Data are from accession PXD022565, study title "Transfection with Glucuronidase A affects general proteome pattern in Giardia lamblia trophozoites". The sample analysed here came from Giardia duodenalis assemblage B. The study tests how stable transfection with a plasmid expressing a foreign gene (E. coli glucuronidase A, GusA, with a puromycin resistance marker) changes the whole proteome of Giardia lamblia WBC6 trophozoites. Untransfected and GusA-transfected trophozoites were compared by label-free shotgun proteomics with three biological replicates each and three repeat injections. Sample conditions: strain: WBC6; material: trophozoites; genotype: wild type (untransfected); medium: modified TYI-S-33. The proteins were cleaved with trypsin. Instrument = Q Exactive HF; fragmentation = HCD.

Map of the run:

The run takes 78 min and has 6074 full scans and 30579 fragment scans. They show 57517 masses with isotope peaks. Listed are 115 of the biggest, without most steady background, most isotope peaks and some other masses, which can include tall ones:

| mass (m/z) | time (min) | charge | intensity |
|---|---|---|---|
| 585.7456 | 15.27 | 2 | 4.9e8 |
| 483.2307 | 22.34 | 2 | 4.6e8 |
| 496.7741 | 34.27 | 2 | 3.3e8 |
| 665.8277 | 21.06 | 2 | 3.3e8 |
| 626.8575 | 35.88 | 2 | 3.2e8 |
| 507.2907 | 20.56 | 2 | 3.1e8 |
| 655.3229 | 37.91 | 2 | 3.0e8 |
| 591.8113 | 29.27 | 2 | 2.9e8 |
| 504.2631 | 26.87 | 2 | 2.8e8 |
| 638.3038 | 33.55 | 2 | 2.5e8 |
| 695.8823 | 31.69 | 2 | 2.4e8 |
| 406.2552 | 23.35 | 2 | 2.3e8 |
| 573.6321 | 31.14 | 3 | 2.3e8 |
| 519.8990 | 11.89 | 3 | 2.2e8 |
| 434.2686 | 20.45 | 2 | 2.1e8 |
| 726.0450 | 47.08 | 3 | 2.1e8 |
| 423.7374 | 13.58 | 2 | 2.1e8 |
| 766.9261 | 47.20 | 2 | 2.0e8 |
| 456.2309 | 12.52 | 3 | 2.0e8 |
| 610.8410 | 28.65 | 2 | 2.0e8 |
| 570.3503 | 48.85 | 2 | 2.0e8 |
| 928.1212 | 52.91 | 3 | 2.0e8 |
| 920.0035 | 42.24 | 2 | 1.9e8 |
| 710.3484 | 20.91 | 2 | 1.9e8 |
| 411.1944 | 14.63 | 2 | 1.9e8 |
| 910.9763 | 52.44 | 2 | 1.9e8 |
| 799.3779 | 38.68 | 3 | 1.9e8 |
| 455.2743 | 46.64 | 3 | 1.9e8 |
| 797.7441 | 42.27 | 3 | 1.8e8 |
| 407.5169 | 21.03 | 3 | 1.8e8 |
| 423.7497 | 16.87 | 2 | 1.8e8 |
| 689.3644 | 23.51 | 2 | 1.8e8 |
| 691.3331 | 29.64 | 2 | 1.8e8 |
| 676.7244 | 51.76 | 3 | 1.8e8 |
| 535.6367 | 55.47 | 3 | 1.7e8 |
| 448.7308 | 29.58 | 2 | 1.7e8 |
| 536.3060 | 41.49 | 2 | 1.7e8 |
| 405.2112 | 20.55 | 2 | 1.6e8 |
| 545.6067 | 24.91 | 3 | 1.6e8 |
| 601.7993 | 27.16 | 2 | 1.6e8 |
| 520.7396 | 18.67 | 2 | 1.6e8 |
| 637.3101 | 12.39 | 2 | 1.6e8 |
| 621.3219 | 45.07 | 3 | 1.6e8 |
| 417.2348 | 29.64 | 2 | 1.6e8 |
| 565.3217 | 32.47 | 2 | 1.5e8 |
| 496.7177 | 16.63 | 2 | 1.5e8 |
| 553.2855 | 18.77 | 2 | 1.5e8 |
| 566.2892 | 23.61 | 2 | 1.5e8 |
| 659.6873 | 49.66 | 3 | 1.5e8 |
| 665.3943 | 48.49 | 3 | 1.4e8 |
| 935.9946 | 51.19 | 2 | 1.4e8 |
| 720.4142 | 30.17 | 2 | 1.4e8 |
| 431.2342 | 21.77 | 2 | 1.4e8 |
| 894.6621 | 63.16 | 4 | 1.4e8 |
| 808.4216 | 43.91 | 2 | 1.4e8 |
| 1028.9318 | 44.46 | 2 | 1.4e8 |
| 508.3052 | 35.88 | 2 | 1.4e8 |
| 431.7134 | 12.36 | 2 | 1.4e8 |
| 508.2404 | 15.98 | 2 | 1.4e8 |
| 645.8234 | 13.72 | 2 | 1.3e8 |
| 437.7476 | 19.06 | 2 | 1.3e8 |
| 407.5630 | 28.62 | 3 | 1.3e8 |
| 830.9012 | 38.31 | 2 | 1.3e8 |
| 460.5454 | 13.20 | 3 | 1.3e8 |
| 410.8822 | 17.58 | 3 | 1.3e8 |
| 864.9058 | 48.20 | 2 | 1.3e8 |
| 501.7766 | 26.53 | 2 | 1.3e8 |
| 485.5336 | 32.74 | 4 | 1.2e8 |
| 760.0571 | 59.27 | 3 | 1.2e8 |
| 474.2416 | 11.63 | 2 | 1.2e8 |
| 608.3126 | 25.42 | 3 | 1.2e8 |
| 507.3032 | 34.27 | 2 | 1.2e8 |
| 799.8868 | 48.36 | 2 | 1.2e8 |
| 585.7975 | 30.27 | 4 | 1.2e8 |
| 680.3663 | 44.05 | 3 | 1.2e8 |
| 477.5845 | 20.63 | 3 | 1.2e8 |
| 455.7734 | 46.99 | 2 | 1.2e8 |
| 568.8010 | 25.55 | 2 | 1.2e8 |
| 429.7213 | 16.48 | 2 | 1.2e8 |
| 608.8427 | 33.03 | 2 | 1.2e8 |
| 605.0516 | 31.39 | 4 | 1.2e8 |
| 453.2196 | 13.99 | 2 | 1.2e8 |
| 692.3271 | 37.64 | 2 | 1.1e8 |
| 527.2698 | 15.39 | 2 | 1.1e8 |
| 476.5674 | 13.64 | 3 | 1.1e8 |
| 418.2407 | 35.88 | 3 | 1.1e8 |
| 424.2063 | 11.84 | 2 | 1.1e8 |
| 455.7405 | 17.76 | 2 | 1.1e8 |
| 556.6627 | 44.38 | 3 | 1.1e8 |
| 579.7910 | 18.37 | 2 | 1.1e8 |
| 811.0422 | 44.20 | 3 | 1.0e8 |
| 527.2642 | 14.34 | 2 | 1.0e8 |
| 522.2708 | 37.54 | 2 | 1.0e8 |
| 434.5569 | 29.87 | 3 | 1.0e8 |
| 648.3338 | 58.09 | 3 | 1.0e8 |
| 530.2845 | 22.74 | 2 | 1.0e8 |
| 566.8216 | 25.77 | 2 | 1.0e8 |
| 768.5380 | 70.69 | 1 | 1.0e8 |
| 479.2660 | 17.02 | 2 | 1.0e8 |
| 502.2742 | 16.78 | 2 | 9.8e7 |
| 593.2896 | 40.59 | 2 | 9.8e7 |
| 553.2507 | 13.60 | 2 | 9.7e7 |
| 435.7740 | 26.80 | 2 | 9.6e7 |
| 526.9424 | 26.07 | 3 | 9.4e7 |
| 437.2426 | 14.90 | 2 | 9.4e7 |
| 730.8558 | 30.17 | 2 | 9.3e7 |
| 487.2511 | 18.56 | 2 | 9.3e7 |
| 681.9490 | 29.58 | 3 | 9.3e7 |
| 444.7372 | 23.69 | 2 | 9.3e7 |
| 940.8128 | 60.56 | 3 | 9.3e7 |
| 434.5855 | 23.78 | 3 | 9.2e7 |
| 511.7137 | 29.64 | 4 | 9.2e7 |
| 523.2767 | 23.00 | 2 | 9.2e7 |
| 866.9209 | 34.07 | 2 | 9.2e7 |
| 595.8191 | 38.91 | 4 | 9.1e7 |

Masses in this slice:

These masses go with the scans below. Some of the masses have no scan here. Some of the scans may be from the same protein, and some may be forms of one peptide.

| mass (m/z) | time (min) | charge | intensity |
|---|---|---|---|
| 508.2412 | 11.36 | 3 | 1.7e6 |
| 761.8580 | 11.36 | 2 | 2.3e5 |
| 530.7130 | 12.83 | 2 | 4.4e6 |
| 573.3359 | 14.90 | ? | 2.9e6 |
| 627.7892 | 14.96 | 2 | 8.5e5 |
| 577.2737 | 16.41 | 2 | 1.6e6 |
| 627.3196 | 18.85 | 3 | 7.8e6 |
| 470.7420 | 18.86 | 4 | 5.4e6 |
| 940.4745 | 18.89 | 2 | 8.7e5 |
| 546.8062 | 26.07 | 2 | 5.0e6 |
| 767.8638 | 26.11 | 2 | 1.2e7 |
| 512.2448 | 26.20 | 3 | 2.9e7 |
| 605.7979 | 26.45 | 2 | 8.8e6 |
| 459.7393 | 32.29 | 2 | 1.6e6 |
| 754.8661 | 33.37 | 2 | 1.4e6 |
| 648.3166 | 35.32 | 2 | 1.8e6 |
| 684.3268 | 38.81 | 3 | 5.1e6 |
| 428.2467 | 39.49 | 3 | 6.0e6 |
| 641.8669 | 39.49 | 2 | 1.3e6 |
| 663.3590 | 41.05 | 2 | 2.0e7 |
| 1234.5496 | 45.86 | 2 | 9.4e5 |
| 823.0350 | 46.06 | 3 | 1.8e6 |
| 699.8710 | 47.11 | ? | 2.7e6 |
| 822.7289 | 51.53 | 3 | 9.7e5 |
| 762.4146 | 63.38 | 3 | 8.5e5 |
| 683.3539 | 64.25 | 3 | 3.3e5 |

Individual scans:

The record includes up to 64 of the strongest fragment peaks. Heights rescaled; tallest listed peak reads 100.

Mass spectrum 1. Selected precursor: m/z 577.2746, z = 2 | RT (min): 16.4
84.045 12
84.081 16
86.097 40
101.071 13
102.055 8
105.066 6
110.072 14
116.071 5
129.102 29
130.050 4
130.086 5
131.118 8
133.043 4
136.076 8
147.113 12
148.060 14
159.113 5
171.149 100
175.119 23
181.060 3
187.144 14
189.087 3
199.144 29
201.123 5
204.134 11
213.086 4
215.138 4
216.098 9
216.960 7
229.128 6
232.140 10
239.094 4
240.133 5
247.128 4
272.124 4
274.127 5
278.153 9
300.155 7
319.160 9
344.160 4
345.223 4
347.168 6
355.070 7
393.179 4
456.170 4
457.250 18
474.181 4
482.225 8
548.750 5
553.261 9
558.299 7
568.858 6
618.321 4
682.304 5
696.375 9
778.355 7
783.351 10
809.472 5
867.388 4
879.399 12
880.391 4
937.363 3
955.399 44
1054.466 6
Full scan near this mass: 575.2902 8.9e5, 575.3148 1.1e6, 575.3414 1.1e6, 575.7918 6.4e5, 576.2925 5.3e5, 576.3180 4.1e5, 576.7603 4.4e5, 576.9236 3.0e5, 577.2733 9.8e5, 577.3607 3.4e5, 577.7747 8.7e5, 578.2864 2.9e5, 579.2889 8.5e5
Labelled peaks: 147.113 (y1 +K), 204.134 (y2 +G), 319.160 (y3 +D), 482.225 (y4 +Y), 553.261 (y5 +A), 682.304 (y6 +E), 783.351 (y7 +T), 955.399 (y9 +GD), 1054.466 (y10 +V), 199.144 (b2 +VV), 129.102 (y1-H2O), 130.086 (y1-NH3), 171.149 (a2), 272.124 (VGD internal), 84.045 (imm(E-H2O)), 84.081 (imm(K-NH3)), 102.055 (imm(E)), 136.076 (imm(Y))
Putative IDs: {"VVGDTEAYDGK": "99%"}

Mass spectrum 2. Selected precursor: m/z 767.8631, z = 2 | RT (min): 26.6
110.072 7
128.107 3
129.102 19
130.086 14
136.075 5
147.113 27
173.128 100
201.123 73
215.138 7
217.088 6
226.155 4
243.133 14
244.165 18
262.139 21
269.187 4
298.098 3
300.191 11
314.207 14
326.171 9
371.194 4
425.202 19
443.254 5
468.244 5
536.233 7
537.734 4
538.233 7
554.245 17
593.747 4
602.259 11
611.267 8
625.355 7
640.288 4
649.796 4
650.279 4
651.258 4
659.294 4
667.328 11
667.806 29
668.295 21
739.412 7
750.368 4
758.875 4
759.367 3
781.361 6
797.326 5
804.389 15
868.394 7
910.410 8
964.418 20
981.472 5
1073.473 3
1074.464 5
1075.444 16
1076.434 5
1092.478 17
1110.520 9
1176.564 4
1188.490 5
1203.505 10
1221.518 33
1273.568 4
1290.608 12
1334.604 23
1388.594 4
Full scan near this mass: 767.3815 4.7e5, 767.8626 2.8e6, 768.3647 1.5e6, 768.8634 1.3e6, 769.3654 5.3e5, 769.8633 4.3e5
Labelled peaks: 147.113 (y1 +K), 262.139 (y2 +D), 425.202 (y3 +Y), 554.245 (y4 +E), 667.328 (y5 +I), 804.389 (y6 +H), 964.418 (y7 +C[Carbamidomethyl]), 1092.478 (y8 +Q), 1221.518 (y9 +E), 611.267 (y9++), 1334.604 (y10 +I), 667.806 (y10++), 201.123 (b2 +SI), 314.207 (b3 +I), 443.254 (b4 +E), 868.394 (b7 +QC[Carbamidomethyl]H), 981.472 (b8 +I), 1110.520 (b9 +E), 129.102 (y1-H2O), 130.086 (y1-NH3), 536.233 (y4-H2O), 1074.464 (y8-H2O), 1075.444 (y8-NH3), 537.734 (y8-H2O++), 538.233 (y8-NH3++), 1203.505 (y9-H2O), 602.259 (y9-H2O++), 659.294 (y10-NH3++), 173.128 (a2), 215.138 (IE-CO internal), 243.133 (IE internal), 298.098 (C[Carbamidomethyl]H internal), 371.194 (IEQ internal), 110.072 (imm(H)), 136.075 (imm(Y))
Putative IDs: {"SIIEQC[Carbamidomethyl]HIEYDK": "99%"}

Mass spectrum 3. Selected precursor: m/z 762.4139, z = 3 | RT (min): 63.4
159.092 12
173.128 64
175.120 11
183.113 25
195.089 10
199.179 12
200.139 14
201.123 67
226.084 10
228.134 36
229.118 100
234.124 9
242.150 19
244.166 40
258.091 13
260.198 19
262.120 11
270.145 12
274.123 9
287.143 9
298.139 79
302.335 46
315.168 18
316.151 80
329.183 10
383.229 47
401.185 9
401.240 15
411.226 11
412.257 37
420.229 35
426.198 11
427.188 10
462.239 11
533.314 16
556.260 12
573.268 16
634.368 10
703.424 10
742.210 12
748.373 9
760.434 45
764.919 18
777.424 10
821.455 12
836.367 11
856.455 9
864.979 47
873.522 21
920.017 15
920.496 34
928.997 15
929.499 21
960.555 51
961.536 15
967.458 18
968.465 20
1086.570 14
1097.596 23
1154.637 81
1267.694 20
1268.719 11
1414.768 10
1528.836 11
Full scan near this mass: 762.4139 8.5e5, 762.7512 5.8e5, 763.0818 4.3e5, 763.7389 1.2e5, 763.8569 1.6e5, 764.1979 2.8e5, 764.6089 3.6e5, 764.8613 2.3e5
Labelled peaks: 260.198 (y2 +LK), 420.229 (y3 +C[Carbamidomethyl]), 533.314 (y4 +L), 703.424 (y6 +GL), 760.434 (y7 +G), 873.522 (y8 +L), 960.555 (y9 +S), 1097.596 (y10 +H), 1154.637 (y11 +G), 1267.694 (y12 +I), 634.368 (y12++), 1414.768 (y13 +F), 1528.836 (y14 +N), 764.919 (y14++), 821.455 (y15++ +I), 864.979 (y16++ +S), 928.997 (y17++ +Q), 1086.570 (y20++ +DSL), 229.118 (b2 +LD), 316.151 (b3 +S), 856.455 (y16-NH3++), 920.017 (y17-H2O++), 920.496 (y17-NH3++), 298.139 (b3-H2O), 411.226 (b4-H2O), 201.123 (a2), 195.089 (GH internal), 200.139 (IN-CO internal), 228.134 (IN internal), 234.124 (NF-CO internal), 242.150 (LQ internal), 262.120 (NF internal), 274.123 (LC[Carbamidomethyl] internal), 315.168 (SIN internal), 329.183 (SLQ internal), 929.499 (y17++ 13C)
Putative IDs: {"LDSLQSINFIGHSLGGLLC[Carbamidomethyl]LK": "99%"}
Protein: DUF676 domain-containing protein (QR46_1484, A0A132NWS5)

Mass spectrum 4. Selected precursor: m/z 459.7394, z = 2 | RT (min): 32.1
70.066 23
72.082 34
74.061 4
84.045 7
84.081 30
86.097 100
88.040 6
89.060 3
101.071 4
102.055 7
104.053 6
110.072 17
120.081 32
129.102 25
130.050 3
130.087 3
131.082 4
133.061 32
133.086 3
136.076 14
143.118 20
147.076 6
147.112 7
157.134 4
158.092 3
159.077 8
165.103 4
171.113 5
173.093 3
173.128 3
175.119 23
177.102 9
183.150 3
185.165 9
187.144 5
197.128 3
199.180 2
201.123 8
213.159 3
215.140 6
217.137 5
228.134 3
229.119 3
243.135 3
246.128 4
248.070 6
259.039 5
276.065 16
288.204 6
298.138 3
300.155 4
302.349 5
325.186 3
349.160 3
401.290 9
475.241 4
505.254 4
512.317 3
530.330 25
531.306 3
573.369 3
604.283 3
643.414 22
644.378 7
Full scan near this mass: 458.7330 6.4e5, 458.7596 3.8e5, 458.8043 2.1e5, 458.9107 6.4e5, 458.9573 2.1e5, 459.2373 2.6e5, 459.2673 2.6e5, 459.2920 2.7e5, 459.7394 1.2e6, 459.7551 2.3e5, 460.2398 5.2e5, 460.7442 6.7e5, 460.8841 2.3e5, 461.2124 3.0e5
Labelled peaks: 175.119 (y1 +R), 288.204 (y2 +L), 401.290 (y3 +L), 530.330 (y4 +E), 643.414 (y5 +I), 276.065 (b2 +DC[Carbamidomethyl]), 158.092 (y1-NH3), 512.317 (y4-H2O), 88.040 (a1), 248.070 (a2), 84.045 (imm(E-H2O)), 86.097 (imm(L/I)), 102.055 (imm(E))
Putative IDs: {"DC[Carbamidomethyl]IELLR": "99%"}
Protein: TAP42-like family protein (QR46_4619, A0A132NMV8)

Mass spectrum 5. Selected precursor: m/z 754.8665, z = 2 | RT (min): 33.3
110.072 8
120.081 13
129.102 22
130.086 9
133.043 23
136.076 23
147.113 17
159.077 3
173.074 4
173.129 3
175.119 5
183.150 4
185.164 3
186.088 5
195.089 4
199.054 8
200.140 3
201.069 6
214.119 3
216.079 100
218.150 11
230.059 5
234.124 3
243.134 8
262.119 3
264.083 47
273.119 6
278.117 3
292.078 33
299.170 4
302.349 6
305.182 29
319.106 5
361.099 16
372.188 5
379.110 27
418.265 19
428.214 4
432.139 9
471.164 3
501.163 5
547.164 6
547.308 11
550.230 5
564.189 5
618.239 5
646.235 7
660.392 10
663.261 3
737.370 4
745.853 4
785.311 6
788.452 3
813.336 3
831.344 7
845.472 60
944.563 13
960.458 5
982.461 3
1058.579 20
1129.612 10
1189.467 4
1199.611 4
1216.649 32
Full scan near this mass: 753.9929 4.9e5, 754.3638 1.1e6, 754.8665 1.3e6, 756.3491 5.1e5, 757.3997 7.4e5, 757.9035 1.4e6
Labelled peaks: 147.113 (y1 +K), 218.150 (y2 +A), 305.182 (y3 +S), 418.265 (y4 +I), 547.308 (y5 +E), 660.392 (y6 +L), 788.452 (y7 +Q), 845.472 (y8 +G), 1058.579 (y10 +NV), 1129.612 (y11 +A), 1216.649 (y12 +S), 292.078 (b2 +C[Carbamidomethyl]M), 379.110 (b3 +S), 564.189 (b5 +AN), 663.261 (b6 +V), 129.102 (y1-H2O), 130.086 (y1-NH3), 200.140 (y2-H2O), 361.099 (b3-H2O), 432.139 (b4-H2O), 547.164 (b5-NH3), 646.235 (b6-NH3), 133.043 (a1), 264.083 (a2), 745.853 (precursor-NH3++), 159.077 (SA internal), 186.088 (AN internal), 214.119 (NV internal), 243.134 (LE internal), 273.119 (SAN internal), 299.170 (GQL internal), 372.188 (SANV internal), 428.214 (GQLE internal)
Putative IDs: {"C[Carbamidomethyl]MSANVGQLEISAK via the M+1 peak": "99%"}
Protein: FAD dependent oxidoreductase/ glycerol-3-phosphate dehydrogenase (QR46_4223, A0A132NNZ9)

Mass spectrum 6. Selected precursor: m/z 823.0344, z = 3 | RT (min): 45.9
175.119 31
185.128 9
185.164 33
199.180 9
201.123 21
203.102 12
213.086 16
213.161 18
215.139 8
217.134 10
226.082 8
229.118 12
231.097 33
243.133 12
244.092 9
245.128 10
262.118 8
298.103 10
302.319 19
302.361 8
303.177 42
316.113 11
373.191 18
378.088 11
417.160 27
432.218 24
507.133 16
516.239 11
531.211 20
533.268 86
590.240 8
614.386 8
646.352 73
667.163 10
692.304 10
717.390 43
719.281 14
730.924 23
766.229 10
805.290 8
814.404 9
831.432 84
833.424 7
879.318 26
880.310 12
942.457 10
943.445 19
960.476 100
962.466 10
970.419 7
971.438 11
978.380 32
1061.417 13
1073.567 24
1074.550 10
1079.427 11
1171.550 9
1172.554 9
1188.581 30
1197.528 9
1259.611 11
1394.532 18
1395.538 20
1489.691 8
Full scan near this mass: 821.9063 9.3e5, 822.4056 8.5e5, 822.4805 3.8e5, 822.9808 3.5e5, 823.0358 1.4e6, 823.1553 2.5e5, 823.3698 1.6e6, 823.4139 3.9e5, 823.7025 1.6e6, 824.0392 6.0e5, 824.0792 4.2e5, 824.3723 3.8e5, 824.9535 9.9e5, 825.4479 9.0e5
Labelled peaks: 175.119 (y1 +R), 303.177 (y3 +GA), 432.218 (y4 +E), 533.268 (y5 +T), 646.352 (y6 +I), 717.390 (y7 +A), 831.432 (y8 +N), 960.476 (y9 +E), 1073.567 (y10 +I), 1188.581 (y11 +D), 1259.611 (y12 +A), 1489.691 (y14 +TE), 213.161 (b2 +IV), 373.191 (b3 +C[Carbamidomethyl]), 590.240 (b5 +GC[Carbamidomethyl]), 719.281 (b6 +E), 879.318 (b7 +C[Carbamidomethyl]), 978.380 (b8 +V), 1079.427 (b9 +T), 1394.532 (b12 +EAD), 516.239 (y5-NH3), 814.404 (y8-NH3), 942.457 (y9-H2O), 943.445 (y9-NH3), 1171.550 (y11-NH3), 1061.417 (b9-H2O), 185.164 (a2), 185.128 (AI internal), 201.123 (VT internal), 203.102 (TE-CO internal), 213.086 (TE-H2O internal), 215.139 (IT internal), 226.082 (EN-H2O internal), 229.118 (DI internal), 231.097 (TE internal), 243.133 (IE internal), 244.092 (EN internal), 298.103 (EAD-H2O internal), 316.113 (EAD internal), 378.088 (C[Carbamidomethyl]GC[Carbamidomethyl] internal), 417.160 (TEAD internal), 507.133 (C[Carbamidomethyl]GC[Carbamidomethyl]E internal), 1172.554 (y11-NH3 13C), 1395.538 (b12 13C)
Putative IDs: {"IVC[Carbamidomethyl]GC[Carbamidomethyl]EC[Carbamidomethyl]VTEADIENAITEGAR": "99%"}
Protein: FAD dependent oxidoreductase/ glycerol-3-phosphate dehydrogenase (QR46_4223, A0A132NNZ9)

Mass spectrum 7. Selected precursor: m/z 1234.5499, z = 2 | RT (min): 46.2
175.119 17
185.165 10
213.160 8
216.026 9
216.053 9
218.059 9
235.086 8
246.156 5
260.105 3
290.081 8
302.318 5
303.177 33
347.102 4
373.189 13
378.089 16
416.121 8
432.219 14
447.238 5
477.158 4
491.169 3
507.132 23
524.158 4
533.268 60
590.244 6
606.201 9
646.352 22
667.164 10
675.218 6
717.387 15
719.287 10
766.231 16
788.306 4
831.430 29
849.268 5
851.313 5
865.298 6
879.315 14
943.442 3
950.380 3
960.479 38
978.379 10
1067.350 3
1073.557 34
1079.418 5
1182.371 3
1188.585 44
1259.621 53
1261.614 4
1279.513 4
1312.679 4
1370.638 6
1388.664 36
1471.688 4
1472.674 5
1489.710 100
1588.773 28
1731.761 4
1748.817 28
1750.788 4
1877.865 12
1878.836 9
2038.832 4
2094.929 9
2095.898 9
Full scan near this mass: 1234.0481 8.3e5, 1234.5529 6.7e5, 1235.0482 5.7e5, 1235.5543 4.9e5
Labelled peaks: 175.119 (y1 +R), 246.156 (y2 +A), 303.177 (y3 +G), 432.219 (y4 +E), 533.268 (y5 +T), 646.352 (y6 +I), 717.387 (y7 +A), 831.430 (y8 +N), 960.479 (y9 +E), 1073.557 (y10 +I), 1188.585 (y11 +D), 1259.621 (y12 +A), 1388.664 (y13 +E), 1489.710 (y14 +T), 1588.773 (y15 +V), 1748.817 (y16 +C[Carbamidomethyl]), 1877.865 (y17 +E), 2094.929 (y19 +GC[Carbamidomethyl]), 213.160 (b2 +IV), 373.189 (b3 +C[Carbamidomethyl]), 590.244 (b5 +GC[Carbamidomethyl]), 719.287 (b6 +E), 879.315 (b7 +C[Carbamidomethyl]), 978.379 (b8 +V), 1279.513 (b11 +TEA), 943.442 (y9-NH3), 1370.638 (y13-H2O), 1471.688 (y14-H2O), 1472.674 (y14-NH3), 185.165 (a2), 218.059 (C[Carbamidomethyl]G internal), 260.105 (VC[Carbamidomethyl] internal), 290.081 (C[Carbamidomethyl]E internal), 347.102 (GC[Carbamidomethyl]E internal), 378.089 (C[Carbamidomethyl]GC[Carbamidomethyl] internal), 477.158 (VC[Carbamidomethyl]GC[Carbamidomethyl] internal), 507.132 (C[Carbamidomethyl]GC[Carbamidomethyl]E internal)
Putative IDs: {"IVC[Carbamidomethyl]GC[Carbamidomethyl]EC[Carbamidomethyl]VTEADIENAITEGAR via the M+1 peak": "99%"}
Protein: FAD dependent oxidoreductase/ glycerol-3-phosphate dehydrogenase (QR46_4223, A0A132NNZ9)

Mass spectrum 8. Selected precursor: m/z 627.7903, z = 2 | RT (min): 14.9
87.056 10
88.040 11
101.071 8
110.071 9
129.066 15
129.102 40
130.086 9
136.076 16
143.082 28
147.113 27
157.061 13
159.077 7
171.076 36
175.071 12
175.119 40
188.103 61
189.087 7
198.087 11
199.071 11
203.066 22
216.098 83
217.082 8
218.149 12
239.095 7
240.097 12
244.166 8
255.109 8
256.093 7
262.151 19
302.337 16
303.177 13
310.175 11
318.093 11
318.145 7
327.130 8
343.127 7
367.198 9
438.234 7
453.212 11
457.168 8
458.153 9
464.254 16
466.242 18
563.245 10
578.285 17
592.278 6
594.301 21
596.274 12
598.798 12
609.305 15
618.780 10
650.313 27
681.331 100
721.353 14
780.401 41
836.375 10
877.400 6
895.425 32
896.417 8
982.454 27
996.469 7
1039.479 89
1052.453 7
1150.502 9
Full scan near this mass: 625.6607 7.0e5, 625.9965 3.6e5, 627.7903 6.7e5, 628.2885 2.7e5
Labelled peaks: 175.119 (y1 +R), 303.177 (y2 +Q), 466.242 (y3 +Y), 594.301 (y4 +Q), 681.331 (y5 +S), 780.401 (y6 +V), 895.425 (y7 +D), 982.454 (y8 +S), 1039.479 (y9 +G), 216.098 (b2 +NT), 198.087 (b2-H2O), 199.071 (b2-NH3), 255.109 (b3-H2O), 256.093 (b3-NH3), 343.127 (b4-NH3), 457.168 (b5-H2O), 458.153 (b5-NH3), 87.056 (a1), 188.103 (a2), 618.780 (precursor-H2O++), 159.077 (TG internal), 88.040 (imm(D)), 101.071 (imm(Q)), 136.076 (imm(Y))
Putative IDs: {"NTGSDVSQYQR": "99%"}
Protein: non-specific serine/threonine protein kinase (QR46_4341, A0A132NNL0)
Likely also present: SDDTDAPDYQK (2+, m/z 627.76): 147.113 (y1), 203.066 (b2), 318.093 (b3), 438.234 (y3), 650.313 (y5), 721.353 (y6), 836.375 (y7), 1052.453 (y9)

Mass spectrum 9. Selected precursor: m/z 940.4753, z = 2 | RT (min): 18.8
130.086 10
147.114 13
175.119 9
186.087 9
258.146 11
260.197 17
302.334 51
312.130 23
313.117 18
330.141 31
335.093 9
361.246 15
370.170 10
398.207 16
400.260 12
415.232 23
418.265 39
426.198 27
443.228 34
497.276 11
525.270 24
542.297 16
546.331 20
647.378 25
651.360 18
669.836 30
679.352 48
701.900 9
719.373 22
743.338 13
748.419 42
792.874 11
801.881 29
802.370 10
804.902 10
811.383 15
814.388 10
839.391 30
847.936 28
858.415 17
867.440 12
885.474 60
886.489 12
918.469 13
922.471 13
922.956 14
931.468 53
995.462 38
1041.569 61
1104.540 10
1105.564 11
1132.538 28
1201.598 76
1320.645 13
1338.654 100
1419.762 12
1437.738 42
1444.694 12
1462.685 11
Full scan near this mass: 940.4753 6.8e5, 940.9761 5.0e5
Labelled peaks: 147.114 (y1 +K), 260.197 (y2 +L), 361.246 (y3 +T), 418.265 (y4 +G), 546.331 (y5 +Q), 647.378 (y6 +T), 748.419 (y7 +T), 885.474 (y8 +H), 1041.569 (y10 +GV), 1201.598 (y11 +C[Carbamidomethyl]), 1338.654 (y12 +H), 669.836 (y12++), 1437.738 (y13 +V), 719.373 (y13++), 847.936 (y16++ +SGI), 186.087 (b2 +AN), 330.141 (b4 +SG), 443.228 (b5 +I), 542.297 (b6 +V), 679.352 (b7 +H), 839.391 (b8 +C[Carbamidomethyl]), 995.462 (b10 +GV), 1132.538 (b11 +H), 1462.685 (b14 +TTQ), 867.440 (b17++ +GTL), 130.086 (y1-NH3), 400.260 (y4-H2O), 1320.645 (y12-H2O), 312.130 (b4-H2O), 313.117 (b4-NH3), 426.198 (b5-NH3), 525.270 (b6-NH3), 1444.694 (b14-H2O), 801.881 (b16-H2O++), 802.370 (b16-NH3++), 858.415 (b17-H2O++), 415.232 (a5), 651.360 (a7), 1104.540 (a11), 931.468 (precursor-H2O++), 258.146 (SGI internal)
Putative IDs: {"ANSGIVHC[Carbamidomethyl]GVHTTQGTLK": "99%"}
Protein: FAD dependent oxidoreductase/ glycerol-3-phosphate dehydrogenase (QR46_4223, A0A132NNZ9)

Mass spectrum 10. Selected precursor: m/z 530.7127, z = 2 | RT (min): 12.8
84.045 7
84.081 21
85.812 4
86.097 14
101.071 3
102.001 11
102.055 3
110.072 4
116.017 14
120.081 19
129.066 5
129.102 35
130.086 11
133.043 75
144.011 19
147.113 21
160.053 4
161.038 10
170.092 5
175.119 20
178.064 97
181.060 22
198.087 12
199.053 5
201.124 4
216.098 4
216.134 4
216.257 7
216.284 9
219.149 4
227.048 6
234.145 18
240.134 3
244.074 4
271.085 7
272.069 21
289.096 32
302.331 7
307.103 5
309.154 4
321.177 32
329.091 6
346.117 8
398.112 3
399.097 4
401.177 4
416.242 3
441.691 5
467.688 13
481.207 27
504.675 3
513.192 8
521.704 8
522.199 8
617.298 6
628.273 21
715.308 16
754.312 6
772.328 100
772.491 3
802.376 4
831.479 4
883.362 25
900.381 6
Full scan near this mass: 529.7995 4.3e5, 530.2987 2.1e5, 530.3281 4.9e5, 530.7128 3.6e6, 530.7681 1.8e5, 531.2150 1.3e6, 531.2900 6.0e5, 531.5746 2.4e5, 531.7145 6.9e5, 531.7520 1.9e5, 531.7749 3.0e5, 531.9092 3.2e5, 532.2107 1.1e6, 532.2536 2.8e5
Labelled peaks: 147.113 (y1 +K), 234.145 (y2 +S), 321.177 (y3 +S), 481.207 (y4 +C[Carbamidomethyl]), 628.273 (y5 +F), 715.308 (y6 +S), 772.328 (y7 +G), 900.381 (y8 +Q), 289.096 (b2 +C[Carbamidomethyl]Q), 346.117 (b3 +G), 129.102 (y1-H2O), 130.086 (y1-NH3), 216.134 (y2-H2O), 754.312 (y7-H2O), 883.362 (y8-NH3), 441.691 (y8-H2O++), 271.085 (b2-H2O), 272.069 (b2-NH3), 329.091 (b3-NH3), 133.043 (a1), 521.704 (precursor-H2O++), 522.199 (precursor-NH3++), 84.045 (imm(Q-NH3)), 84.081 (imm(K-NH3)), 101.071 (imm(Q)), 120.081 (imm(F))
Putative IDs: {"C[Carbamidomethyl]QGSFC[Carbamidomethyl]SSK": "99%"}
Protein: FAD dependent oxidoreductase/ glycerol-3-phosphate dehydrogenase (QR46_4223, A0A132NNZ9)

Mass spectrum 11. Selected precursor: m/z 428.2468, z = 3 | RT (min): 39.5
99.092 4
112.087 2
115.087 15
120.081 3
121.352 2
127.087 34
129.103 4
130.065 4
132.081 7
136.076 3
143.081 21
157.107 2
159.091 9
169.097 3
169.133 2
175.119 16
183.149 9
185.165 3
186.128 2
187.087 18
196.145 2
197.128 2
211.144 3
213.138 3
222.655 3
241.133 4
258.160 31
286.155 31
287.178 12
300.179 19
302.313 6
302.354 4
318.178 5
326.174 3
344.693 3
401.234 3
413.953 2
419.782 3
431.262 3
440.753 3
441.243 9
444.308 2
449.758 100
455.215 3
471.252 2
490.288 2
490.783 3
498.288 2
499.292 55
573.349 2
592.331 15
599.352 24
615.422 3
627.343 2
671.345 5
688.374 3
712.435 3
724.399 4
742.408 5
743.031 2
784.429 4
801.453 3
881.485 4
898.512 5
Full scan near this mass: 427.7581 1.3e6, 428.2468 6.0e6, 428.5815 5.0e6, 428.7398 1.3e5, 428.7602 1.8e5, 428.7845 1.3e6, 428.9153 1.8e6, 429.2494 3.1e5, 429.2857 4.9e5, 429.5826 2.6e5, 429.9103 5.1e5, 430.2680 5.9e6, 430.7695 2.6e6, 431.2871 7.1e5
Labelled peaks: 175.119 (y1 +R), 444.308 (y3 +IR), 222.655 (y3++), 573.349 (y4 +E), 287.178 (y4++), 688.374 (y5 +D), 344.693 (y5++), 801.453 (y6 +L), 401.234 (y6++), 898.512 (y7 +P), 449.758 (y7++), 499.292 (y8++ +V), 592.331 (y9++ +W), 286.155 (b2 +VW), 157.107 (y1-H2O), 671.345 (y5-NH3), 784.429 (y6-NH3), 881.485 (y7-NH3), 440.753 (y7-H2O++), 441.243 (y7-NH3++), 490.288 (y8-H2O++), 490.783 (y8-NH3++), 258.160 (a2), 169.133 (VP-CO internal), 183.149 (PL-CO internal), 197.128 (VP internal), 211.144 (PL internal), 455.215 (PLDE internal), 724.399 (PLDEIR internal), 112.087 (imm(R-NH3)), 159.091 (imm(W))
Putative IDs: {"VWVPLDEIRR": "99%"}

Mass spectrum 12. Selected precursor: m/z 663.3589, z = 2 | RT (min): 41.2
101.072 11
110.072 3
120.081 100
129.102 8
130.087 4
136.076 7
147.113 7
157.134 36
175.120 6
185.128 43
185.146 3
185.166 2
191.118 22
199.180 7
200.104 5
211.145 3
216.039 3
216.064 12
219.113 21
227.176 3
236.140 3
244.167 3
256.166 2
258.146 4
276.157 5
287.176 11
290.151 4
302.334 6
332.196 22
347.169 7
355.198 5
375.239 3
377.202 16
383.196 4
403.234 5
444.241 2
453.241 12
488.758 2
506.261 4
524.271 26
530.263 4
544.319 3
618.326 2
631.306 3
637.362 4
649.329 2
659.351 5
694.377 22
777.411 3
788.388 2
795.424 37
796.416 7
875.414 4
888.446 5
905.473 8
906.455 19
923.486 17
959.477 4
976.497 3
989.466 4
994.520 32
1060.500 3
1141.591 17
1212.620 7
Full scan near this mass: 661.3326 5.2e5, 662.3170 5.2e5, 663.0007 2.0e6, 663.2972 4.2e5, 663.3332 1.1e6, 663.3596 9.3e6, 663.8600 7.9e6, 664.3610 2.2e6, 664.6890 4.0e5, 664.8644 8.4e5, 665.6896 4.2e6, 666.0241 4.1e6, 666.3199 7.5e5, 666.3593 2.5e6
Labelled peaks: 147.113 (y1 +K), 276.157 (y2 +E), 377.202 (y3 +T), 524.271 (y4 +F), 694.377 (y6 +GI), 795.424 (y7 +T), 923.486 (y8 +Q), 994.520 (y9 +A), 1141.591 (y10 +F), 1212.620 (y11 +A), 185.128 (b2 +LA), 332.196 (b3 +F), 403.234 (b4 +A), 129.102 (y1-H2O), 130.087 (y1-NH3), 258.146 (y2-H2O), 506.261 (y4-H2O), 777.411 (y7-H2O), 905.473 (y8-H2O), 906.455 (y8-NH3), 453.241 (y8-H2O++), 488.758 (y9-H2O++), 157.134 (a2), 375.239 (a4), 191.118 (AF-CO internal), 200.104 (AQ internal), 219.113 (AF internal), 290.151 (AFA internal), 347.169 (FAQ internal), 101.072 (imm(Q)), 120.081 (imm(F))
Putative IDs: {"LAFAQTGIFTEK": "99%"}

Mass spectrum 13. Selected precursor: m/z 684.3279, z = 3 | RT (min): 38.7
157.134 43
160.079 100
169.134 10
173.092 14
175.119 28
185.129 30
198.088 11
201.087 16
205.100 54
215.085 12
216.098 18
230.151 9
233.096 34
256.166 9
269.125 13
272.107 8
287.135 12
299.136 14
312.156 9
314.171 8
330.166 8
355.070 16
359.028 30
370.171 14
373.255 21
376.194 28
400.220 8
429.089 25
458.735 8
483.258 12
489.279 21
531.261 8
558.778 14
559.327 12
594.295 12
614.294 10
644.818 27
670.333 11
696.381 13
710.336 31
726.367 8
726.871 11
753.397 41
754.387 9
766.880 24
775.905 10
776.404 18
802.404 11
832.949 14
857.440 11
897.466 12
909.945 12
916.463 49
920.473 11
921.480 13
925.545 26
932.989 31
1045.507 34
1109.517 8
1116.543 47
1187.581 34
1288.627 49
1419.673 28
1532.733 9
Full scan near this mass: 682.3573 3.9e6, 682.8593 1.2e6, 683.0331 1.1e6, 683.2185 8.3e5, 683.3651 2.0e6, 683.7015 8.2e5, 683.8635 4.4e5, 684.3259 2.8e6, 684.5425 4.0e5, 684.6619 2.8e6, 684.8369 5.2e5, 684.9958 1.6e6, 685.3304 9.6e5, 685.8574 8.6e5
Labelled peaks: 175.119 (y1 +R), 373.255 (y3 +VV), 559.327 (y5 +AD), 696.381 (y6 +H), 753.397 (y7 +G), 916.463 (y8 +Y), 458.735 (y8++), 1045.507 (y9 +E), 1116.543 (y10 +A), 558.778 (y10++), 1187.581 (y11 +A), 594.295 (y11++), 1288.627 (y12 +T), 644.818 (y12++), 1419.673 (y13 +M), 710.336 (y13++), 766.880 (y14++ +L), 802.404 (y15++ +A), 909.945 (y18++ +GGT), 233.096 (b2 +MT), 215.085 (b2-H2O), 272.107 (b3-H2O), 614.294 (b7-H2O), 205.100 (a2), 157.134 (AL-CO internal), 173.092 (TA internal), 185.129 (AL internal), 198.088 (TGG-H2O internal), 201.087 (AE internal), 216.098 (TGG internal), 287.135 (GGTA internal), 314.171 (DVV internal)
Putative IDs: {"MTGGTALMTAAEYGHADVVR": "99%"}

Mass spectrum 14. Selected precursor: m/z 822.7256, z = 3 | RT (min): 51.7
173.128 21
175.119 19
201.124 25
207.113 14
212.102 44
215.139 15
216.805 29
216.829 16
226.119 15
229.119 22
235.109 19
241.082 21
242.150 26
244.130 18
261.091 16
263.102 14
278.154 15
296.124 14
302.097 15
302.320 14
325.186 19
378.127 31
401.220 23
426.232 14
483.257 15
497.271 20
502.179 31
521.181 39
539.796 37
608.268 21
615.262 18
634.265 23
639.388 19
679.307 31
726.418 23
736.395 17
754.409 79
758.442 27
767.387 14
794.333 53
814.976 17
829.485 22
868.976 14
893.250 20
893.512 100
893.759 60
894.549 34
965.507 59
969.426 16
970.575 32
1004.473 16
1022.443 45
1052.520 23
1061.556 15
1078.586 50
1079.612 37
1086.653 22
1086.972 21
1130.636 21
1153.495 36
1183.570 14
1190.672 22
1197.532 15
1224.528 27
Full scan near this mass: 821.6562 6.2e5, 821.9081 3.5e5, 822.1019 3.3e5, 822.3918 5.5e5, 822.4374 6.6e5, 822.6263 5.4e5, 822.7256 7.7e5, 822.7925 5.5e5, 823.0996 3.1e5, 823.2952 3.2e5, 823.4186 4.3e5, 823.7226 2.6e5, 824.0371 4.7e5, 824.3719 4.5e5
Labelled peaks: 278.154 (y2 +MK), 608.268 (y5 +SNE), 679.307 (y6 +A), 794.333 (y7 +D), 1022.443 (y9 +EV), 1153.495 (y10 +M), 1224.528 (y11 +A), 497.271 (b5), 754.409 (b8 +SGI), 965.507 (b10 +PN), 1078.586 (b11 +L), 296.124 (y5-NH3++), 736.395 (b8-H2O), 1061.556 (b11-NH3), 242.150 (a3), 726.418 (a8), 226.119 (VSG-H2O internal), 244.130 (VSG internal), 325.186 (IPN internal), 426.232 (PTQV internal)
Putative IDs: {"APTQVSGIPNLYAMEVDASNEMK via the M+1 peak": "98%"}

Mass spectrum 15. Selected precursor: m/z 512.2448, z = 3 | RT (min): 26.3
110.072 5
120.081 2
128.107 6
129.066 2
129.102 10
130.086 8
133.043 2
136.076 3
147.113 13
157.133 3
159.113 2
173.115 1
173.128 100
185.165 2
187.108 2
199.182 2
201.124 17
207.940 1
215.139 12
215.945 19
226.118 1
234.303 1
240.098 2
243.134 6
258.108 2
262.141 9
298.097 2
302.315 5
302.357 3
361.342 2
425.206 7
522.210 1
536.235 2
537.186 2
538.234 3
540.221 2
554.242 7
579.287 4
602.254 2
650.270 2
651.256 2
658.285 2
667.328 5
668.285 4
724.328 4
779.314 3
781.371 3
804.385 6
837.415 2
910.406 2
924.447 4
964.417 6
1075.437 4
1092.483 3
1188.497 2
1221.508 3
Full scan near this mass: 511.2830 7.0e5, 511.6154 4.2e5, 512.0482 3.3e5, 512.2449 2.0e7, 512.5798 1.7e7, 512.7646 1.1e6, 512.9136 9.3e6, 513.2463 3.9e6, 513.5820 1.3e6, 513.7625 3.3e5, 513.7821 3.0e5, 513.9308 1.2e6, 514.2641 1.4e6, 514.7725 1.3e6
Same neutral mass as scan 2, in a different charge state and at about the same time. Shared peaks include that scan's y2, y3, y4, y5, y6, y7, y8 and y9.
Labelled peaks: 147.113 (y1 +K), 262.141 (y2 +D), 425.206 (y3 +Y), 554.242 (y4 +E), 667.328 (y5 +I), 804.385 (y6 +H), 964.417 (y7 +C[Carbamidomethyl]), 1092.483 (y8 +Q), 1221.508 (y9 +E), 201.124 (b2 +SI), 129.102 (y1-H2O), 130.086 (y1-NH3), 536.235 (y4-H2O), 1075.437 (y8-NH3), 538.234 (y8-NH3++), 602.254 (y9-H2O++), 173.128 (a2), 215.139 (IE-CO internal), 240.098 (EQ-H2O internal), 243.134 (IE internal), 258.108 (EQ internal), 298.097 (C[Carbamidomethyl]H internal), 540.221 (C[Carbamidomethyl]HIE internal), 110.072 (imm(H)), 133.043 (imm(C(cam))), 136.076 (imm(Y))
Putative IDs: {"SIIEQC[Carbamidomethyl]HIEYDK": "99%"}

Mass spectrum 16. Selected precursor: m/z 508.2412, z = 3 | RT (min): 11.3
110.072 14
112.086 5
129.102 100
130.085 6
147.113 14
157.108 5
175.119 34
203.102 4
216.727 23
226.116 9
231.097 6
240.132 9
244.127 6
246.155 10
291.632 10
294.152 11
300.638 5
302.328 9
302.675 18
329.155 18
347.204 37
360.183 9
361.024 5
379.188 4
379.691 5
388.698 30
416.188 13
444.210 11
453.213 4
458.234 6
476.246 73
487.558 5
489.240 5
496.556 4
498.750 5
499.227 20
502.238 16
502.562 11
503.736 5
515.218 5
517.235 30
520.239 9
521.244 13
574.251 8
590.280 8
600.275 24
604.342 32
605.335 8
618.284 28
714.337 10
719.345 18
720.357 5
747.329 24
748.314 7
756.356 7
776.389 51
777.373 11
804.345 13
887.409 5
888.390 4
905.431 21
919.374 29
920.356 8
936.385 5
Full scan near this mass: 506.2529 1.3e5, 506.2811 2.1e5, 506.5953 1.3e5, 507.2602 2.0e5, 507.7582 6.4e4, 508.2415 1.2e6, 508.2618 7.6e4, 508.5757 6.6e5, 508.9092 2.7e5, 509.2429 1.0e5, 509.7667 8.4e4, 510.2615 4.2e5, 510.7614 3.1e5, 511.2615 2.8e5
Labelled peaks: 175.119 (y1 +R), 246.155 (y2 +A), 347.204 (y3 +T), 476.246 (y4 +E), 604.342 (y5 +K), 302.675 (y5++), 360.183 (y6++ +D), 776.389 (y7 +G), 388.698 (y7++), 905.431 (y8 +E), 453.213 (y8++), 503.736 (y9++ +T), 329.155 (b3 +RGD), 416.188 (b4 +S), 517.235 (b5 +T), 618.284 (b6 +T), 747.329 (b7 +E), 804.345 (b8 +G), 919.374 (b9 +D), 157.108 (y1-H2O), 458.234 (y4-H2O), 379.691 (y7-H2O++), 887.409 (y8-H2O), 444.210 (y8-H2O++), 499.227 (b5-H2O), 600.275 (b6-H2O), 300.638 (b6-H2O++), 489.240 (a5), 502.238 (precursor-H2O+++), 502.562 (precursor-NH3+++), 203.102 (TT internal), 231.097 (TE internal), 244.127 (DK internal), 112.086 (imm(R-NH3))
Putative IDs: {"RGDSTTEGDKETAR": "99%"}

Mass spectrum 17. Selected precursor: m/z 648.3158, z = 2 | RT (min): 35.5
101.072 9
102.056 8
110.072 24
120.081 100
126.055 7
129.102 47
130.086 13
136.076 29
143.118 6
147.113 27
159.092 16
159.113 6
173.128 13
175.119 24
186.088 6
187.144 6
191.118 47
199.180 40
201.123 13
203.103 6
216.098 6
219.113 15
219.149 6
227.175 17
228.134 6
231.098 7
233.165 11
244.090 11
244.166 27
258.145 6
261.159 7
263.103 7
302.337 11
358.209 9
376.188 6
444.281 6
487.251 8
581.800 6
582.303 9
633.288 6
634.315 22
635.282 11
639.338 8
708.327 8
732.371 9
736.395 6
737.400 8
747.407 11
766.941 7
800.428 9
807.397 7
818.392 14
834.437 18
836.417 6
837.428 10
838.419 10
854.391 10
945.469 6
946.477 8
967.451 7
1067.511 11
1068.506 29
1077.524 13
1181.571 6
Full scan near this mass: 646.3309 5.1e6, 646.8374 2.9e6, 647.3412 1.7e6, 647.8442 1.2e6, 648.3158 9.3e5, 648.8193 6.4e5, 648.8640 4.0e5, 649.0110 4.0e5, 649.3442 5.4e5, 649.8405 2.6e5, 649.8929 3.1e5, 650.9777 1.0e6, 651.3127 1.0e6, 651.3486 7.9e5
Labelled peaks: 147.113 (y1 +K), 244.166 (y2 +P), 358.209 (y3 +N), 487.251 (y4 +E), 634.315 (y5 +F), 747.407 (y6 +L), 834.437 (y7 +S), 1077.524 (y9 +DQ), 219.113 (b2 +AF), 129.102 (y1-H2O), 130.086 (y1-NH3), 945.469 (y8-NH3), 191.118 (a2), 101.072 (imm(Q)), 102.056 (imm(E)), 120.081 (imm(F))
Putative IDs: {"AFDQSLFENPK": "99%"}
Protein: DUF676 domain-containing protein (QR46_1484, A0A132NWS5)

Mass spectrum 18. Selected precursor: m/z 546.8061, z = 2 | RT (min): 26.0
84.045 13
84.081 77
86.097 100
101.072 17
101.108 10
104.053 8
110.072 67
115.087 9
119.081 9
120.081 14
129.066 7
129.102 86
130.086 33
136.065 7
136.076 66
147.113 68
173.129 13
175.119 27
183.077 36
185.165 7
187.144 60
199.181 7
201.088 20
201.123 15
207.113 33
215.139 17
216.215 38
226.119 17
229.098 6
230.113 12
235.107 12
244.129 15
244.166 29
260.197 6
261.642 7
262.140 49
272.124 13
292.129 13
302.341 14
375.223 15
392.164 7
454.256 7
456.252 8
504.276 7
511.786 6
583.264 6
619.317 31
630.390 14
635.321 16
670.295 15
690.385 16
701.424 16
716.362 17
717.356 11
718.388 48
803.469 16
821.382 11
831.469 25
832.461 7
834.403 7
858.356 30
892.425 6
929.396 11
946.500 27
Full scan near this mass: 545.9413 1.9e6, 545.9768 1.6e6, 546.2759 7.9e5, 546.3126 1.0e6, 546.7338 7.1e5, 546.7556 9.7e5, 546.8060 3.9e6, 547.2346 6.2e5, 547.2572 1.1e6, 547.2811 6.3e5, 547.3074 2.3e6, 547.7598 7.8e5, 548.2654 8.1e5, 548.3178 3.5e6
Labelled peaks: 147.113 (y1 +K), 262.140 (y2 +D), 375.223 (y3 +L), 456.252 (b4), 619.317 (b5 +Y), 718.388 (b6 +V), 831.469 (b7 +L), 946.500 (b8 +D), 129.102 (y1-H2O), 130.086 (y1-NH3), 244.129 (y2-H2O), 84.045 (imm(E-H2O)), 84.081 (imm(K-NH3)), 86.097 (imm(L/I)), 101.108 (imm(K)), 136.076 (imm(Y))
Putative IDs: {"RGELYVLDK": "99%"}
Protein: FAD dependent oxidoreductase/ glycerol-3-phosphate dehydrogenase (QR46_4223, A0A132NNZ9)

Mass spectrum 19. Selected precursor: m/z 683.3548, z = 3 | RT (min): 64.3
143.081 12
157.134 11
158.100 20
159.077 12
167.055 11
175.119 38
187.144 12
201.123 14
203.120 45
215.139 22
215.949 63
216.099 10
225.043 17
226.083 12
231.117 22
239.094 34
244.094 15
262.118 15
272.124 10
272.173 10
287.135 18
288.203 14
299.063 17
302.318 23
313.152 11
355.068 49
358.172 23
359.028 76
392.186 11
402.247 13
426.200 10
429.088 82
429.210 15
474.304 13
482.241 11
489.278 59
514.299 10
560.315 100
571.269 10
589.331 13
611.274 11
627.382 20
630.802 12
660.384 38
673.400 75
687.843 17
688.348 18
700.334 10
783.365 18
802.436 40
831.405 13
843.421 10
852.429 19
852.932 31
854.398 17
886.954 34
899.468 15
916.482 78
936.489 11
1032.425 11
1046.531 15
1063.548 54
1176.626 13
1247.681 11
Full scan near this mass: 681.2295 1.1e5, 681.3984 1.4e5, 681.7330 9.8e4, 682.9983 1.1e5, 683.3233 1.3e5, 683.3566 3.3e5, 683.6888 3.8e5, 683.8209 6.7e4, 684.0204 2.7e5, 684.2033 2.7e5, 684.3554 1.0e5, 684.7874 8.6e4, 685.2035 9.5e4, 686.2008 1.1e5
Labelled peaks: 175.119 (y1 +R), 288.203 (y2 +L), 402.247 (y3 +N), 489.278 (y4 +S), 560.315 (y5 +A), 673.400 (y6 +L), 802.436 (y7 +E), 916.482 (y8 +N), 1063.548 (y9 +F), 1176.626 (y10 +L), 1247.681 (y11 +A), 159.077 (b2 +AS), 287.135 (b3 +Q), 358.172 (b4 +A), 429.210 (b5 +A), 700.334 (b8 +AEA), 899.468 (y8-NH3), 1046.531 (y9-NH3), 936.489 (y18-H2O++), 482.241 (b6-H2O), 611.274 (b7-H2O), 783.365 (b9-H2O), 854.398 (b10-H2O), 143.081 (AA internal), 216.099 (SQ internal), 226.083 (NE-H2O internal), 244.094 (NE internal), 262.118 (FN internal), 272.124 (AAE internal)
Putative IDs: {"ASQAAAEATALFNELASNLR": "99%"}

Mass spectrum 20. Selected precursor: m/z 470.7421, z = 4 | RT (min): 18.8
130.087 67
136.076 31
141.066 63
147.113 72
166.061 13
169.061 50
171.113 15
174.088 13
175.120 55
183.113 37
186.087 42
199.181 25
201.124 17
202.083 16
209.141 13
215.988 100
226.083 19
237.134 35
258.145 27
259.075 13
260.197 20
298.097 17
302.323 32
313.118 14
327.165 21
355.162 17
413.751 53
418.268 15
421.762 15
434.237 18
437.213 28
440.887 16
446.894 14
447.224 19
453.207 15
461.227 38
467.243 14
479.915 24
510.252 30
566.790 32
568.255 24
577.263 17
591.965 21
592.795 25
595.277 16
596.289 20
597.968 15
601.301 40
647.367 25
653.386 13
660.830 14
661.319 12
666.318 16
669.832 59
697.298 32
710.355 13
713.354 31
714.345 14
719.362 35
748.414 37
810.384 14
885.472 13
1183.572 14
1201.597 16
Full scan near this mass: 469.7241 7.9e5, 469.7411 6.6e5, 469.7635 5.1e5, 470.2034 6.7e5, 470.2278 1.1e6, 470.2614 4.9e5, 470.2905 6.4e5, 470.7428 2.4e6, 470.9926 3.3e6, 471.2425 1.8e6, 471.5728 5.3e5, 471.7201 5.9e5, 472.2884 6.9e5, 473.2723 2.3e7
Same neutral mass as scan 9, in a different charge state and at about the same time. The peaks in common include scan 9's y2, y4, y6, y7, y8, y11, y12++ and y13++.
Labelled peaks: 147.113 (y1 +K), 260.197 (y2 +L), 418.268 (y4 +GT), 647.367 (y6 +TQ), 748.414 (y7 +T), 885.472 (y8 +H), 1201.597 (y11 +C[Carbamidomethyl]GV), 601.301 (y11++), 669.832 (y12++ +H), 446.894 (y12+++), 719.362 (y13++ +V), 479.915 (y13+++), 186.087 (b2 +AN), 130.087 (y1-NH3), 201.124 (y4-NH3++), 434.237 (y8-H2O++), 1183.572 (y11-H2O), 592.795 (y11-NH3++), 660.830 (y12-H2O++), 661.319 (y12-NH3++), 710.355 (y13-H2O++), 169.061 (b2-NH3), 313.118 (b4-NH3), 258.145 (SGI internal), 510.252 (IVHC[Carbamidomethyl] internal), 447.224 (y12+++ 13C)
Putative IDs: {"ANSGIVHC[Carbamidomethyl]GVHTTQGTLK": "99%"}
Protein: FAD dependent oxidoreductase/ glycerol-3-phosphate dehydrogenase (QR46_4223, A0A132NNZ9)

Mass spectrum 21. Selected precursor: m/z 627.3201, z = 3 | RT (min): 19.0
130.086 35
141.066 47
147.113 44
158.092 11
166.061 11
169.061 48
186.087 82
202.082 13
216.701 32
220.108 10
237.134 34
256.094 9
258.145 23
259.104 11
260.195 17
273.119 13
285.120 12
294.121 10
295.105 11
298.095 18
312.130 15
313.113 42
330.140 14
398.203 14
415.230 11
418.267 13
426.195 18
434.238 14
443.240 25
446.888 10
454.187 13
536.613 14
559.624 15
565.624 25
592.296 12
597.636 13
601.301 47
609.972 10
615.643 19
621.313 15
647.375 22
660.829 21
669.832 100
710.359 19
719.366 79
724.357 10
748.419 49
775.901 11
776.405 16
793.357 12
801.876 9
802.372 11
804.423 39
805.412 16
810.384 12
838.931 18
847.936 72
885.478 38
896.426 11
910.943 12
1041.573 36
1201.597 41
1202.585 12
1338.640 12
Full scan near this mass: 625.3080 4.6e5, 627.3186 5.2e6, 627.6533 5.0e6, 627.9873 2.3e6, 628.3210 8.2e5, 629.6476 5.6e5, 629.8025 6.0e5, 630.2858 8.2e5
Same neutral mass as scan 20, in a different charge state and at about the same time. The peaks in common include scan 20's y4, y6, y7, y8, y11, y11++, y12++ and y13++.
Labelled peaks: 147.113 (y1 +K), 260.195 (y2 +L), 418.267 (y4 +GT), 647.375 (y6 +TQ), 748.419 (y7 +T), 885.478 (y8 +H), 443.240 (y8++), 1041.573 (y10 +GV), 1201.597 (y11 +C[Carbamidomethyl]), 601.301 (y11++), 669.832 (y12++ +H), 719.366 (y13++ +V), 775.901 (y14++ +I), 804.423 (y15++ +G), 536.613 (y15+++), 847.936 (y16++ +S), 565.624 (y16+++), 186.087 (b2 +AN), 273.119 (b3 +S), 330.140 (b4 +G), 130.086 (y1-NH3), 434.238 (y8-H2O++), 592.296 (y11-H2O++), 660.829 (y12-H2O++), 710.359 (y13-H2O++), 838.931 (y16-H2O++), 169.061 (b2-NH3), 256.094 (b3-NH3), 312.130 (b4-H2O), 313.113 (b4-NH3), 426.195 (b5-NH3), 801.876 (b16-H2O++), 802.372 (b16-NH3++), 158.092 (a2), 621.313 (precursor-H2O+++), 202.082 (NS internal), 237.134 (VH internal), 258.145 (SGI internal), 259.104 (NSG internal), 298.095 (HC[Carbamidomethyl] internal), 454.187 (VHC[Carbamidomethyl]G internal), 776.405 (y14++ 13C)
Putative IDs: {"ANSGIVHC[Carbamidomethyl]GVHTTQGTLK": "99%"}
Protein: FAD dependent oxidoreductase/ glycerol-3-phosphate dehydrogenase (QR46_4223, A0A132NNZ9)

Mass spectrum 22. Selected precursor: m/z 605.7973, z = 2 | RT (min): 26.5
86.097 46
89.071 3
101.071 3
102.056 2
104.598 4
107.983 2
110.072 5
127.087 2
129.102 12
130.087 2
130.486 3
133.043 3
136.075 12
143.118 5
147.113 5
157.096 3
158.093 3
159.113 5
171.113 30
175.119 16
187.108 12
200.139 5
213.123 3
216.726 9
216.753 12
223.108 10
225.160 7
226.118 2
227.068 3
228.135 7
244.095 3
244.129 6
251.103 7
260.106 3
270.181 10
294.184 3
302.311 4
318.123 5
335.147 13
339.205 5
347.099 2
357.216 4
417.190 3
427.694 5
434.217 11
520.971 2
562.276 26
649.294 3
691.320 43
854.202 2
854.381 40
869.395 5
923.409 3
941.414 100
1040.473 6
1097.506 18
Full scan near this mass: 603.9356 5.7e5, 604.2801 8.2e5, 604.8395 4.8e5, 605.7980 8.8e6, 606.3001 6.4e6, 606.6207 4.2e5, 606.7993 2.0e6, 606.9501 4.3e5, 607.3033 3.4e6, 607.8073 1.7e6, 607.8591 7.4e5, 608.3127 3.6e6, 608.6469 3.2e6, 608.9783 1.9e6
Labelled peaks: 175.119 (y1 +R), 335.147 (y2 +C[Carbamidomethyl]), 434.217 (y3 +V), 562.276 (y4 +Q), 691.320 (y5 +E), 854.381 (y6 +Y), 427.694 (y6++), 941.414 (y7 +S), 1040.473 (y8 +V), 1097.506 (y9 +G), 171.113 (b2 +LG), 270.181 (b3 +V), 357.216 (b4 +S), 158.093 (y1-NH3), 318.123 (y2-NH3), 417.190 (y3-NH3), 923.409 (y7-H2O), 339.205 (b4-H2O), 143.118 (a2), 129.102 (GV-CO internal), 157.096 (GV internal), 159.113 (VS-CO internal), 187.108 (VS internal), 200.139 (QV-CO internal), 223.108 (SY-CO internal), 226.118 (GVS-H2O internal), 228.135 (QV internal), 244.129 (GVS internal), 251.103 (SY internal), 260.106 (VC[Carbamidomethyl] internal), 86.097 (imm(L/I)), 101.071 (imm(Q)), 102.056 (imm(E)), 133.043 (imm(C(cam))), 136.075 (imm(Y))
Putative IDs: {"LGVSYEQVC[Carbamidomethyl]R": "99%"}
Protein: FAD dependent oxidoreductase/ glycerol-3-phosphate dehydrogenase (QR46_4223, A0A132NNZ9)

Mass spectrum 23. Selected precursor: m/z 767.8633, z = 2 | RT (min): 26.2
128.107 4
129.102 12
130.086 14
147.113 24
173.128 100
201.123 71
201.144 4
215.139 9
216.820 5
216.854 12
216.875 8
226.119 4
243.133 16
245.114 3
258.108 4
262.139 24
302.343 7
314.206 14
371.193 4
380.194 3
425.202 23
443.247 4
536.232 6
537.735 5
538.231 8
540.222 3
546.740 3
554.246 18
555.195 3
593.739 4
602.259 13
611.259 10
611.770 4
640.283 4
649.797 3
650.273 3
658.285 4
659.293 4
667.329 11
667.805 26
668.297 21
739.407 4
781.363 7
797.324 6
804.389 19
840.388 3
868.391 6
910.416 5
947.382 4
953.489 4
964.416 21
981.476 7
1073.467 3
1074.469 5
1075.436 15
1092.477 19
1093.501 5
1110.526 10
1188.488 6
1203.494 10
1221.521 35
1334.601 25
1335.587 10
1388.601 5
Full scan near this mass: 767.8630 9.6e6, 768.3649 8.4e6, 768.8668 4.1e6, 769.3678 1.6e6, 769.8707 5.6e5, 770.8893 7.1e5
The same precursor as scan 2 and at about the same time. Shared peaks include scan 2's y5, y6, y7, y8, y9, y9++, y10 and y10++.
Labelled peaks: 147.113 (y1 +K), 262.139 (y2 +D), 425.202 (y3 +Y), 554.246 (y4 +E), 667.329 (y5 +I), 804.389 (y6 +H), 964.416 (y7 +C[Carbamidomethyl]), 1092.477 (y8 +Q), 546.740 (y8++), 1221.521 (y9 +E), 611.259 (y9++), 1334.601 (y10 +I), 667.805 (y10++), 201.123 (b2 +SI), 314.206 (b3 +I), 443.247 (b4 +E), 868.391 (b7 +QC[Carbamidomethyl]H), 981.476 (b8 +I), 1110.526 (b9 +E), 1388.601 (b11 +YD), 129.102 (y1-H2O), 130.086 (y1-NH3), 245.114 (y2-NH3), 536.232 (y4-H2O), 947.382 (y7-NH3), 1074.469 (y8-H2O), 1075.436 (y8-NH3), 537.735 (y8-H2O++), 538.231 (y8-NH3++), 1203.494 (y9-H2O), 602.259 (y9-H2O++), 659.293 (y10-NH3++), 1093.501 (b9-NH3), 173.128 (a2), 953.489 (a8), 215.139 (IE-CO internal), 243.133 (IE internal), 258.108 (EQ internal), 371.193 (IEQ internal), 380.194 (HIE internal), 540.222 (C[Carbamidomethyl]HIE internal), 555.195 (EQC[Carbamidomethyl]H internal)
Putative IDs: {"SIIEQC[Carbamidomethyl]HIEYDK": "99%"}

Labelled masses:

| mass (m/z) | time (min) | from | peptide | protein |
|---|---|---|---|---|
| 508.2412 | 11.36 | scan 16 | RGDSTTEGDKETAR | - |
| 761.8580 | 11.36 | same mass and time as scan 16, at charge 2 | RGDSTTEGDKETAR | - |
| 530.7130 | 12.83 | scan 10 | C[Carbamidomethyl]QGSFC[Carbamidomethyl]SSK | FAD dependent oxidoreductase/ glycerol-3-phosphate dehydrogenase (A0A132NNZ9) |
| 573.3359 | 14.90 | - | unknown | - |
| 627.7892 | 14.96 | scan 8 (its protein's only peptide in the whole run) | NTGSDVSQYQR | non-specific serine/threonine protein kinase (A0A132NNL0) (rests on one peptide) |
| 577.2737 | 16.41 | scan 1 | VVGDTEAYDGK | - |
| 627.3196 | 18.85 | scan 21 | ANSGIVHC[Carbamidomethyl]GVHTTQGTLK | FAD dependent oxidoreductase/ glycerol-3-phosphate dehydrogenase (A0A132NNZ9) |
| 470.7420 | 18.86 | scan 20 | ANSGIVHC[Carbamidomethyl]GVHTTQGTLK | FAD dependent oxidoreductase/ glycerol-3-phosphate dehydrogenase (A0A132NNZ9) |
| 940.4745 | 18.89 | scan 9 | ANSGIVHC[Carbamidomethyl]GVHTTQGTLK | FAD dependent oxidoreductase/ glycerol-3-phosphate dehydrogenase (A0A132NNZ9) |
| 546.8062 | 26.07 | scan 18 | RGELYVLDK | FAD dependent oxidoreductase/ glycerol-3-phosphate dehydrogenase (A0A132NNZ9) |
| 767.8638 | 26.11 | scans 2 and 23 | SIIEQC[Carbamidomethyl]HIEYDK | - |
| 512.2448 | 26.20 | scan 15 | SIIEQC[Carbamidomethyl]HIEYDK | - |
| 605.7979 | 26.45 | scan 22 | LGVSYEQVC[Carbamidomethyl]R | FAD dependent oxidoreductase/ glycerol-3-phosphate dehydrogenase (A0A132NNZ9) |
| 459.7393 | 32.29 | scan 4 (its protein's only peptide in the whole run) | DC[Carbamidomethyl]IELLR | TAP42-like family protein (A0A132NMV8) (rests on one peptide) |
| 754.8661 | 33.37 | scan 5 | C[Carbamidomethyl]MSANVGQLEISAK via the M+1 peak | FAD dependent oxidoreductase/ glycerol-3-phosphate dehydrogenase (A0A132NNZ9) |
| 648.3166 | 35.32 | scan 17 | AFDQSLFENPK | DUF676 domain-containing protein (A0A132NWS5) |
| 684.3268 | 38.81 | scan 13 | MTGGTALMTAAEYGHADVVR | - |
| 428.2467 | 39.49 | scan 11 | VWVPLDEIRR | - |
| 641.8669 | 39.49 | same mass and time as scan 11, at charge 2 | VWVPLDEIRR | - |
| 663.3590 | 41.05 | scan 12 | LAFAQTGIFTEK | - |
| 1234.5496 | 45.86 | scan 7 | IVC[Carbamidomethyl]GC[Carbamidomethyl]EC[Carbamidomethyl]VTEADIENAITEGAR via the M+1 peak | FAD dependent oxidoreductase/ glycerol-3-phosphate dehydrogenase (A0A132NNZ9) |
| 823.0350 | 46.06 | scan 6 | IVC[Carbamidomethyl]GC[Carbamidomethyl]EC[Carbamidomethyl]VTEADIENAITEGAR | FAD dependent oxidoreductase/ glycerol-3-phosphate dehydrogenase (A0A132NNZ9) |
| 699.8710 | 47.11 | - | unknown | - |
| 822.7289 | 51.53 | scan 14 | APTQVSGIPNLYAMEVDASNEMK via the M+1 peak | - |
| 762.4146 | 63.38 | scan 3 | LDSLQSINFIGHSLGGLLC[Carbamidomethyl]LK | DUF676 domain-containing protein (A0A132NWS5) |
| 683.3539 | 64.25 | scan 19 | ASQAAAEATALFNELASNLR | - |

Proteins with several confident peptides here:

- Scans 3 and 17: 2 peptides of DUF676 domain-containing protein (QR46_1484, A0A132NWS5). These scans cover residues 147-157 and 588-608 of its 768 residues.
- Scans 5, 6, 7, 9, 10, 18, 20, 21 and 22: 6 peptides of FAD dependent oxidoreductase/ glycerol-3-phosphate dehydrogenase (QR46_4223, A0A132NNZ9). These scans cover residues 71-88, 272-280, 456-477, 493-501, 510-519 and 685-698 of its 1111 residues.